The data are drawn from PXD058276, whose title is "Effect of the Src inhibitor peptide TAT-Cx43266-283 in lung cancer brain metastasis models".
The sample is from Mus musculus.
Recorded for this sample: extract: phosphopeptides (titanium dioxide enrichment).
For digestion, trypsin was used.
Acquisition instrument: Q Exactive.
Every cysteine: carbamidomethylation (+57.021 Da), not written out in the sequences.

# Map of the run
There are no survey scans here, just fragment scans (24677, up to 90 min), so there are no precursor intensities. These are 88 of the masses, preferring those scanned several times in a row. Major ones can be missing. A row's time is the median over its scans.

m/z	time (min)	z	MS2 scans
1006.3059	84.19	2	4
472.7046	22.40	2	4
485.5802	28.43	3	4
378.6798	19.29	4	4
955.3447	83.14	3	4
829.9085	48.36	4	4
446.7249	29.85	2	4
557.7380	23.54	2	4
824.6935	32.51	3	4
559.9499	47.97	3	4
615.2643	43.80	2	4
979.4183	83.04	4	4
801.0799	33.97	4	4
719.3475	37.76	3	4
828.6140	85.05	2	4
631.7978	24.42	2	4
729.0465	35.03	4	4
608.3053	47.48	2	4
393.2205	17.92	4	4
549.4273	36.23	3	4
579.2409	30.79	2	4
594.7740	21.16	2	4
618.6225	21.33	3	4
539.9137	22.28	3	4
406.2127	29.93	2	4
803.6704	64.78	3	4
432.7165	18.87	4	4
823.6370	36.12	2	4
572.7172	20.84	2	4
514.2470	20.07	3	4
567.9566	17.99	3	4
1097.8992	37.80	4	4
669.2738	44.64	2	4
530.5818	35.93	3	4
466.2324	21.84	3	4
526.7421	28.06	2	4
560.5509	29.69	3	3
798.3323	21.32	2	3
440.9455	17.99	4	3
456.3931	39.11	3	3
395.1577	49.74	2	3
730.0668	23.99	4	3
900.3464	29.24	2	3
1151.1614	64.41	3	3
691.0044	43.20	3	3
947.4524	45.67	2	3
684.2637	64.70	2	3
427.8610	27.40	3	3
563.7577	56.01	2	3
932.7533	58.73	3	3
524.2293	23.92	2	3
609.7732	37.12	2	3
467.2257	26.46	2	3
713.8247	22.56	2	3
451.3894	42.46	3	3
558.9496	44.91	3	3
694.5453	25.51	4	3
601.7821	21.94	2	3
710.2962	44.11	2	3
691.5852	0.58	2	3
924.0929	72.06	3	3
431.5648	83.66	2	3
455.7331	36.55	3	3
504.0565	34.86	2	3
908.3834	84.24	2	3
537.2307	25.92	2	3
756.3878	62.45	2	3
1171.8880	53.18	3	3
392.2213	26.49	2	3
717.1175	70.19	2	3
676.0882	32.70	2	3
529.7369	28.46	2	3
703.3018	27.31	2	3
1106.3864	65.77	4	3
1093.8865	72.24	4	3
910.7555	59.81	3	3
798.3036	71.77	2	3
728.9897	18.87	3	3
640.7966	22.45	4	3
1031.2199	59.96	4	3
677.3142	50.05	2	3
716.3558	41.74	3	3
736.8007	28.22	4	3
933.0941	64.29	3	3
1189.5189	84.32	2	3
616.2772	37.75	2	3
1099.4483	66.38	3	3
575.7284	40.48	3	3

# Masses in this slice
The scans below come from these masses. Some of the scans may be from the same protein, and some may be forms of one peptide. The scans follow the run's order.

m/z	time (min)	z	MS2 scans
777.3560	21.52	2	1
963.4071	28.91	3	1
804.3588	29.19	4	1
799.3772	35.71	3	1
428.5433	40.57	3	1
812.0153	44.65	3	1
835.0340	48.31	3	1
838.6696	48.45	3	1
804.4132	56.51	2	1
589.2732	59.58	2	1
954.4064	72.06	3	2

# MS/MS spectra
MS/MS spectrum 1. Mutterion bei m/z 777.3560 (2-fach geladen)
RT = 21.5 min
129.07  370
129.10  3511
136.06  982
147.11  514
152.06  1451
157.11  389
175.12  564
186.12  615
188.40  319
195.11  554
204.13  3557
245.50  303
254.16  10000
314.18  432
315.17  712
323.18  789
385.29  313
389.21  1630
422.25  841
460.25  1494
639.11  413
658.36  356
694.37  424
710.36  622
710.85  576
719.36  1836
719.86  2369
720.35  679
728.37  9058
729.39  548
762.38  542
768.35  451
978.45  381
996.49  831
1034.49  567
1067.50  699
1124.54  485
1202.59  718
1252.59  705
Explained peaks: 147.11: y1 +K, 204.13: y2 +G, 389.21: y4 +GQ, 460.25: y5 +A, 762.38: y8 +SSQ, 1034.49: y11 +GSQ, 254.16: b2 +RP, 129.10: y1-H2O, 186.12: y2-H2O, 314.18: y3-H2O, 315.17: y3-NH3, 323.18: b3-H3PO4, 422.25: b4-H3PO4, 694.37: b7-H3PO4, 996.49: b10-H3PO4, 1124.54: b12-H3PO4, 1252.59: b13-H3PO4, 728.37: precursor-H3PO4²⁺, 768.35: precursor-H2O²⁺, 129.07: AG internal
Rank 1: RPS(+79.97)VGSQSSQAGQGK
Certainty: 0.98
Could also be: none

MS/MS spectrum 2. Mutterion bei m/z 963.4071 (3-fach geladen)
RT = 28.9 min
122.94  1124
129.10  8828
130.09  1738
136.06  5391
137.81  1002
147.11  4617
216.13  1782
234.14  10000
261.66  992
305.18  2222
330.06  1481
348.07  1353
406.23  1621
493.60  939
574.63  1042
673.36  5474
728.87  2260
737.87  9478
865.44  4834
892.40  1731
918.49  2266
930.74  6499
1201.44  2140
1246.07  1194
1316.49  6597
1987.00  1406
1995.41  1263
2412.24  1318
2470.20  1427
Explained peaks: 147.11: y1 +K, 234.14: y2 +S, 305.18: y3 +A, 406.23: y4 +T, 918.49: y9, 673.36: y13²⁺, 737.87: y14²⁺ +E, 129.10: y1-H2O, 130.09: y1-NH3, 216.13: y2-H2O, 728.87: y14-H2O²⁺, 1246.07: y23-H2O²⁺, 1201.44: b11-H3PO4, 1316.49: b12-H3PO4, 930.74: precursor-H3PO4³⁺
Rank 1: DS(+79.97)PSSSEDREEDEPSSRPVTSQTASK
Certainty: 0.30
Could also be: DSPS(+79.97)SSEDREEDEPSSRPVTSQTASK, 0.25; DSPSS(+79.97)SEDREEDEPSSRPVTSQTASK, 0.15; DSPSSS(+79.97)EDREEDEPSSRPVTSQTASK, 0.15
The peaks do not settle the modification site.

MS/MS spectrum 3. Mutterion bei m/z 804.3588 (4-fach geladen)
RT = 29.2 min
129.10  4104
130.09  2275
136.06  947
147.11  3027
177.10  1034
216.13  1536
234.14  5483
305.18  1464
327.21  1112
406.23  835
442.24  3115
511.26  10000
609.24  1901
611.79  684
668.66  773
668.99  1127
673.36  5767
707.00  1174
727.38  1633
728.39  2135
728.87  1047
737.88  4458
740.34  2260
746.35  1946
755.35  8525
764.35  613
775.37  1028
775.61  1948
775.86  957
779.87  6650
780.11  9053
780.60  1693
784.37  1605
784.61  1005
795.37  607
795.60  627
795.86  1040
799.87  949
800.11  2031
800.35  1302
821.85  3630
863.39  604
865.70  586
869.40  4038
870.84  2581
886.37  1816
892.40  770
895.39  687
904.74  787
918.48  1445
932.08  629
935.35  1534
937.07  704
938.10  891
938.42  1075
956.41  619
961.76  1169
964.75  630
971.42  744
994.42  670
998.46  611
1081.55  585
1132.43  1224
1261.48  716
Explained peaks: 147.11: y1 +K, 234.14: y2 +S, 305.18: y3 +A, 406.23: y4 +T, 918.48: y9, 673.36: y13²⁺, 737.88: y14²⁺ +E, 668.66: y18³⁺, 707.00: y19³⁺ +D, 869.40: y24³⁺, 327.21: b3 +GLR, 442.24: b4 +D, 609.24: b5 +S(+79.97), 870.84: b15²⁺, 935.35: b16²⁺ +E, 937.07: b25³⁺, 994.42: b27³⁺ +TA, 129.10: y1-H2O, 130.09: y1-NH3, 216.13: y2-H2O, 728.87: y14-H2O²⁺, 511.26: b5-H3PO4, 998.46: b10-H3PO4, 821.85: b15-H3PO4²⁺, 886.37: b16-H3PO4²⁺, 779.87: precursor-H3PO4⁴⁺, 800.11: precursor-NH3⁴⁺, 668.99: y18³⁺ iso1, 780.11: precursor-H3PO4⁴⁺ iso1, 800.35: precursor-NH3⁴⁺ iso1
Rank 1: GLRDS(+79.97)PSSSEDREEDEPSSRPVTSQTASK
Certainty: 0.90
Could also be: none

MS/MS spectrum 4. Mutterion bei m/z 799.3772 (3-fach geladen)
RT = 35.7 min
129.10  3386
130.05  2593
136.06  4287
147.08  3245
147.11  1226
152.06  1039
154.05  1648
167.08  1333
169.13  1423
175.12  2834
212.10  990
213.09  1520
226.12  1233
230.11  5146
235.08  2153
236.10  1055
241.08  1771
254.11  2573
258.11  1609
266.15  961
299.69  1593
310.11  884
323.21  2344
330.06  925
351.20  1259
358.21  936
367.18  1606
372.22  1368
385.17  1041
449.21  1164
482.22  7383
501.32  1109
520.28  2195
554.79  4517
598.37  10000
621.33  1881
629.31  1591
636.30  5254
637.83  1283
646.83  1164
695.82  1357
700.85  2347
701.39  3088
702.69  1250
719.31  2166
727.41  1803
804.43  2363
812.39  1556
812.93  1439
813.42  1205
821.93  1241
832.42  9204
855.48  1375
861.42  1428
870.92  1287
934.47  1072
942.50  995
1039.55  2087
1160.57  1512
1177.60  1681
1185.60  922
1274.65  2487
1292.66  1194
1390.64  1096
Explained peaks: 175.12: y1 +R, 501.32: y4 +PTK, 598.37: y5 +P, 299.69: y5²⁺, 727.41: y6 +E, 855.48: y7 +Q, 942.50: y8 +S, 1039.55: y9 +P, 520.28: y9²⁺, 1390.64: y12 +PSS(+79.97), 695.82: y12²⁺, 870.92: y16²⁺, 554.79: y10-H3PO4²⁺, 1292.66: y12-H3PO4, 646.83: y12-H3PO4²⁺, 821.93: y16-H3PO4²⁺, 254.11: b3-H2O, 147.08: a2, 266.15: PPA internal, 351.20: PGPV internal, 385.17: PATD internal, 482.22: PPATD internal, 636.30: PSQEPP internal
Rank 1: SSPPATDPGPVPSS(+79.97)PSQEPPTKR
Certainty: 0.85
Could also be: SSPPATDPGPVPS(+79.97)SPSQEPPTKR, 0.05
The peaks do not settle the modification site.

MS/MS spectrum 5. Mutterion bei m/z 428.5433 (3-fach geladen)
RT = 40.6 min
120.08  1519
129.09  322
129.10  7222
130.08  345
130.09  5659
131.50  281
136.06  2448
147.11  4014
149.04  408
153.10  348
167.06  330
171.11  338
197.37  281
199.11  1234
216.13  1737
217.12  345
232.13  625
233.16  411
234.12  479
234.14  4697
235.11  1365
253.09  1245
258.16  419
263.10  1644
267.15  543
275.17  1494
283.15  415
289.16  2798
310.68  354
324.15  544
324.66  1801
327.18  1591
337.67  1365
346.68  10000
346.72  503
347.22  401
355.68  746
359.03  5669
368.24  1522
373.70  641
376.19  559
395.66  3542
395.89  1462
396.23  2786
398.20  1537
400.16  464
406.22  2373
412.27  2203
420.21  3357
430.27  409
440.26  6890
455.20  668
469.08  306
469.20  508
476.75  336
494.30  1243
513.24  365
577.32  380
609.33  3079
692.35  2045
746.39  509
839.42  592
Explained peaks: 147.11: y1 +K, 234.14: y2 +S, 347.22: y3 +L, 494.30: y4 +F, 609.33: y5 +D, 746.39: y6 +H, 373.70: y6²⁺, 258.16: b2 +RT, 395.66: b6²⁺, 469.20: b7²⁺ +F, 129.10: y1-H2O, 130.09: y1-NH3, 216.13: y2-H2O, 217.12: y2-NH3, 327.18: b3-H3PO4, 440.26: b4-H3PO4, 577.32: b5-H3PO4, 289.16: b5-H3PO4²⁺, 692.35: b6-H3PO4, 346.68: b6-H3PO4²⁺, 839.42: b7-H3PO4, 420.21: b7-H3PO4²⁺, 476.75: b8-H3PO4²⁺, 395.89: precursor-H3PO4³⁺, 235.11: DF-CO internal, 253.09: HD internal, 263.10: DF internal, 376.19: DFL internal, 400.16: HDF internal, 513.24: IHDF internal, 120.08: immonium F
Rank 1: RTS(+79.97)IHDFLSK
Certainty: 0.95
Could also be: none

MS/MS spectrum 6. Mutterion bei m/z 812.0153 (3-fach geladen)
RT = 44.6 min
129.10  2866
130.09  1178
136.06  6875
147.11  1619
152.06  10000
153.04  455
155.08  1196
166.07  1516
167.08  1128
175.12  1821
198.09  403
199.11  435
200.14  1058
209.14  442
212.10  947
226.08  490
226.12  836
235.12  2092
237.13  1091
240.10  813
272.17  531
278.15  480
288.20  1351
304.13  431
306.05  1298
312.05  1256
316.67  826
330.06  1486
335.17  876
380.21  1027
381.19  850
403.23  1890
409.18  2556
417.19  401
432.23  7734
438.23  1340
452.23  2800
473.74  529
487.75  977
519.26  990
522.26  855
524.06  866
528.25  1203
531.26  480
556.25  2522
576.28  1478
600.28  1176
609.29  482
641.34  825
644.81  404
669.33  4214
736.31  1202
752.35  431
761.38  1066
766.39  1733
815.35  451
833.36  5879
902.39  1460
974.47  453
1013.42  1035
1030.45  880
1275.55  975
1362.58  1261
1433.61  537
Explained peaks: 147.11: y1 +K, 278.15: y2 +M, 335.17: y3 +G, 432.23: y4 +P, 519.26: y5 +S, 576.28: y6 +G, 736.31: y7 +C, 833.36: y8 +P, 417.19: y8²⁺, 1013.42: y19²⁺, 409.18: b4, 556.25: b5 +F, 669.33: b6 +L, 766.39: b7 +P, 452.23: b8²⁺ +H, 974.47: b9 +A, 487.75: b9²⁺, 531.26: b10²⁺ +S, 129.10: y1-H2O, 130.09: y1-NH3, 815.35: y8-H2O, 902.39: y9-H2O, 1030.45: y10-H2O, 1275.55: y13-H3PO4, 1362.58: y14-H3PO4, 1433.61: y15-H3PO4, 522.26: b10-H2O²⁺, 609.29: b12-H3PO4²⁺, 644.81: b13-H3PO4²⁺, 752.35: b15-H3PO4²⁺, 381.19: a4, 528.25: a5, 641.34: a6, 155.08: PG internal, 209.14: VH-CO internal, 235.12: PH internal, 237.13: VH internal
Rank 1: DGVHFLPHASSS(+79.97)AQSPCGSPGMK
Certainty: 0.35
Could also be: DGVHFLPHASS(+79.97)SAQSPCGSPGMK, 0.25; DGVHFLPHASSSAQS(+79.97)PCGSPGMK, 0.25; DGVHFLPHAS(+79.97)SSAQSPCGSPGMK, 0.15
The peaks do not settle the modification site.

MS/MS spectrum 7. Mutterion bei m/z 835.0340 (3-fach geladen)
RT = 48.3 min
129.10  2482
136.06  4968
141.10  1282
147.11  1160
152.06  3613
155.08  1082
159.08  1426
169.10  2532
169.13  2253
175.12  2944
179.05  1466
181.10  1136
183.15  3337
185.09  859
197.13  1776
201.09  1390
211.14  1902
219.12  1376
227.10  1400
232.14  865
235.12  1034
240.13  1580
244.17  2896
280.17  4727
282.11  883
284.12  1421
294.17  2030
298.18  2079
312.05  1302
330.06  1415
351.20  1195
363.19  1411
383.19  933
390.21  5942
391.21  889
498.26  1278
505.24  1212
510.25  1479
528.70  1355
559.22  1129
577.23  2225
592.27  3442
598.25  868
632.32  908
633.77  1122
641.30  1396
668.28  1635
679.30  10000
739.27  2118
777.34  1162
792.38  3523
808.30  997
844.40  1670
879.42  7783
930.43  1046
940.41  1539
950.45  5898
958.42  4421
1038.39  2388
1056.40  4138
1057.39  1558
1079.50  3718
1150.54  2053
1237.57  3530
Explained peaks: 175.12: y1 +R, 390.21: y3 +SQ, 505.24: y4 +D, 592.27: y5 +S, 679.30: y6 +S, 792.38: y7 +L, 879.42: y8 +S, 950.45: y9 +A, 1079.50: y10 +E, 1150.54: y11 +A, 1237.57: y12 +S, 294.17: b2 +RH, 739.27: b5 +S(+79.97)FM, 1056.40: b8 +STE, 528.70: b8²⁺, 577.23: b9²⁺ +P, 633.77: b10²⁺ +L, 363.19: b3-H3PO4, 510.25: b4-H3PO4, 641.30: b5-H3PO4, 808.30: b6-H2O, 958.42: b8-H3PO4, 1038.39: b8-H2O, 668.28: b11-H2O²⁺, 159.08: SA internal, 183.15: PL-CO internal, 201.09: AE internal, 211.14: PL internal, 227.10: EP internal, 280.17: PLS-H2O internal, 298.18: PLS internal, 498.26: PLSAE internal
Rank 1: RHS(+79.97)FMSTEPLSAEASLSSDSQR
Certainty: 0.99
Could also be: none

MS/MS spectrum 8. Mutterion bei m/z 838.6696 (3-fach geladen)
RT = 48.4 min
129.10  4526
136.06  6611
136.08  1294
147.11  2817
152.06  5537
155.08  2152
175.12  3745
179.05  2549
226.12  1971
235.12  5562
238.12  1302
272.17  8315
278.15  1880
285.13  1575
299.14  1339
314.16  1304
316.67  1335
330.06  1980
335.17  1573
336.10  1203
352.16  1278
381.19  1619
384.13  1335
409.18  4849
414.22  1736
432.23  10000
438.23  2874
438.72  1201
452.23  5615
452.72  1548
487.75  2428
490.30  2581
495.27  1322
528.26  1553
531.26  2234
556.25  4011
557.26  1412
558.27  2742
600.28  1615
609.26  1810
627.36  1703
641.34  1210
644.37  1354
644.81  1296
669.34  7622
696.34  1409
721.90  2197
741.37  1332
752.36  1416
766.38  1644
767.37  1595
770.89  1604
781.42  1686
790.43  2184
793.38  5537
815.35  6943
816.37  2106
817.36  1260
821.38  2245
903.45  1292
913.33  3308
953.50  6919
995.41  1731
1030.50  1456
Explained peaks: 147.11: y1 +K, 278.15: y2 +M, 335.17: y3 +G, 432.23: y4 +P, 913.33: y8, 409.18: b4, 556.25: b5 +F, 669.34: b6 +L, 766.38: b7 +P, 903.45: b8 +H, 452.23: b8²⁺, 487.75: b9²⁺ +A, 531.26: b10²⁺ +S, 129.10: y1-H2O, 414.22: y4-H2O, 558.27: y6-H3PO4, 815.35: y8-H3PO4, 644.81: b13-H2O²⁺, 752.36: b15-H3PO4²⁺, 381.19: a4, 528.26: a5, 641.34: a6, 495.27: HFLP internal
Rank 1: DGVHFLPHASSSAQS(+79.97)PCGS(+79.97)PGMK
Certainty: 0.80
Could also be: DGVHFLPHASSS(+79.97)AQSPCGS(+79.97)PGMK, 0.10; DGVHFLPHASS(+79.97)SAQSPCGS(+79.97)PGMK, 0.05
The peaks do not settle the modification site.

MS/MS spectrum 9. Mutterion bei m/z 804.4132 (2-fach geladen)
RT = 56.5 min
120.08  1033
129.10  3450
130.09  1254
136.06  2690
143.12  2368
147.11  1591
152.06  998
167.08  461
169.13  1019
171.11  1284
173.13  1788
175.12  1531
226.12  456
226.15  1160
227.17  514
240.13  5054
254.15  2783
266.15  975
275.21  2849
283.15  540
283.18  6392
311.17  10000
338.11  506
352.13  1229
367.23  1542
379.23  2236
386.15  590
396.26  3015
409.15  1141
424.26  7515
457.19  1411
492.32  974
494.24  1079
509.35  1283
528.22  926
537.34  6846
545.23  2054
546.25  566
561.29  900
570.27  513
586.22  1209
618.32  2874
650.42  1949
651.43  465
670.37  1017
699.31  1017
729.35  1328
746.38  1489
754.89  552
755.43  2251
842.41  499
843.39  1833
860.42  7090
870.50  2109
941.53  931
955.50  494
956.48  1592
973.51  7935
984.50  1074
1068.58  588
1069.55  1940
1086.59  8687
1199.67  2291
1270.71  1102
Explained peaks: 147.11: y1 +K, 275.21: y2 +K, 561.29: y5 +NGD, 618.32: y6 +G, 746.38: y7 +Q, 860.42: y8 +N, 973.51: y9 +L, 1086.59: y10 +L, 1199.67: y11 +L, 1270.71: y12 +A, 171.11: b2 +GI, 338.11: b3 +S(+79.97), 409.15: b4 +A, 129.10: y1-H2O, 130.09: y1-NH3, 729.35: y7-NH3, 842.41: y8-H2O, 843.39: y8-NH3, 955.50: y9-H2O, 956.48: y9-NH3, 1068.58: y10-H2O, 1069.55: y10-NH3, 670.37: y13-H3PO4²⁺, 240.13: b3-H3PO4, 311.17: b4-H3PO4, 424.26: b5-H3PO4, 537.34: b6-H3PO4, 650.42: b7-H3PO4, 143.12: a2, 755.43: precursor-H3PO4²⁺, 227.17: LL internal, 352.13: IS(+79.97)A internal
Rank 1: GIS(+79.97)ALLLNQGNGDKK
Certainty: 0.99
Could also be: none

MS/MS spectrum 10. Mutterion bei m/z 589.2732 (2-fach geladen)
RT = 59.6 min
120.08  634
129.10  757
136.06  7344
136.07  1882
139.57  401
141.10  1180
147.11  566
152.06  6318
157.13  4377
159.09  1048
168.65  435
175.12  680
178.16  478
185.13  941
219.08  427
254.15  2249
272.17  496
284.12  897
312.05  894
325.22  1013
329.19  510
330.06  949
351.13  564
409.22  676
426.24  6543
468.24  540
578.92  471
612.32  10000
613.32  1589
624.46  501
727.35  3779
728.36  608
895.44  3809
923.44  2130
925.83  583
Explained peaks: 175.12: y1 +R, 272.17: y2 +P, 329.19: y3 +G, 426.24: y4 +P, 612.32: y5 +W, 727.35: y6 +D, 185.13: b2 +AL, 409.22: y4-NH3, 895.44: y8-H3PO4, 254.15: b3-H3PO4, 468.24: b5-H3PO4, 157.13: a2, 159.09: immonium W
Rank 1: ALS(+79.97)VDWPGPR
Certainty: 0.99
Could also be: none

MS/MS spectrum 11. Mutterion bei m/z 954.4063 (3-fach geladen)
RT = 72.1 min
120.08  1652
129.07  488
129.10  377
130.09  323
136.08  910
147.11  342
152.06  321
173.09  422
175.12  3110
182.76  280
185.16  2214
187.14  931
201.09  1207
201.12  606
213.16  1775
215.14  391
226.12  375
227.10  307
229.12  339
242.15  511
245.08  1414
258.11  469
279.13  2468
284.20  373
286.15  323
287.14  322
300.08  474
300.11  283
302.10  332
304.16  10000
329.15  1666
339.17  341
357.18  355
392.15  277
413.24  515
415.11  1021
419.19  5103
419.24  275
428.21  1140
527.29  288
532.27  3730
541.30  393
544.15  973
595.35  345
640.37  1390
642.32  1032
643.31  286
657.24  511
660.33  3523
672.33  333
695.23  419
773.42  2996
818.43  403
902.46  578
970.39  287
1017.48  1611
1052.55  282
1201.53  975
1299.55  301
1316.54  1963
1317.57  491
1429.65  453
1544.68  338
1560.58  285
Explained peaks: 175.12: y1 +R, 304.16: y2 +E, 419.19: y3 +D, 532.27: y4 +I, 660.33: y5 +Q, 773.42: y6 +L, 902.46: y7 +E, 1017.48: y8 +D, 213.16: b2 +LV, 284.20: b3 +A, 413.24: b4 +E, 541.30: b5 +Q, 640.37: b6 +V, 286.15: y2-H2O, 287.14: y2-NH3, 642.32: y5-H2O, 643.31: y5-NH3, 1317.57: b12-NH3, 1429.65: b13-H2O, 1544.68: b14-H2O, 185.16: a2, 173.09: AE-CO internal, 201.09: AE internal, 201.12: DL-CO internal, 229.12: DL internal, 242.15: LQ internal, 245.08: DE internal, 258.11: EQ internal, 302.10: GDE internal, 329.15: AEQ internal, 339.17: EQV-H2O internal, 357.18: EQV internal, 392.15: DEF internal, 428.21: VAEQ internal, 120.08: immonium F
Rank 1: LVAEQVMGDEFDLDS(+79.97)DDELQIDER
Certainty: 0.99
Could also be: none

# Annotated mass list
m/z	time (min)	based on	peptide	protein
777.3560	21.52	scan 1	RPS(+79.97)VGSQSSQAGQGK	Phf8
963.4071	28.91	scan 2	DS(+79.97)PSSSEDREEDEPSSRPVTSQTASK (site uncertain)	Tor1aip1
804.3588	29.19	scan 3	GLRDS(+79.97)PSSSEDREEDEPSSRPVTSQTASK	Tor1aip1
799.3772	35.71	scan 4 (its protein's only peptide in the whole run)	SSPPATDPGPVPSS(+79.97)PSQEPPTKR (site uncertain)	Ubxn1 (rests on one peptide)
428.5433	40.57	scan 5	RTS(+79.97)IHDFLSK	Ccdc88a
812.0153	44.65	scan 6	DGVHFLPHASSS(+79.97)AQSPCGSPGMK (site uncertain)	Ccdc88a
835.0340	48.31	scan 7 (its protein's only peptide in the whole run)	RHS(+79.97)FMSTEPLSAEASLSSDSQR	Rundc3a (rests on one peptide)
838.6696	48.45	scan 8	DGVHFLPHASSSAQS(+79.97)PCGS(+79.97)PGMK (site uncertain)	Ccdc88a
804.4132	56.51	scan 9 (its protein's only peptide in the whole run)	GIS(+79.97)ALLLNQGNGDKK	Slc8a2 (rests on one peptide)
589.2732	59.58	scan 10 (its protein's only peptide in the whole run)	ALS(+79.97)VDWPGPR	Kifc3 (rests on one peptide)
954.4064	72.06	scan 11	LVAEQVMGDEFDLDS(+79.97)DDELQIDER	Phf8

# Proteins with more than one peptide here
- Scans 1 and 11: 2 peptides of Histone lysine demethylase PHF8 (Phf8, Q80TJ7). These scans cover residues 601-624 and 982-996 of its 1023 residues.
- Scans 2 and 3: 2 peptides of Torsin-1A-interacting protein 1 (Tor1aip1, Q921T2). These scans cover residues 147-175 of its 595 residues.
- Scans 5, 6 and 8: 2 peptides of Girdin (Ccdc88a, Q5SNZ0). These scans cover residues 219-241 and 1820-1829 of its 1873 residues.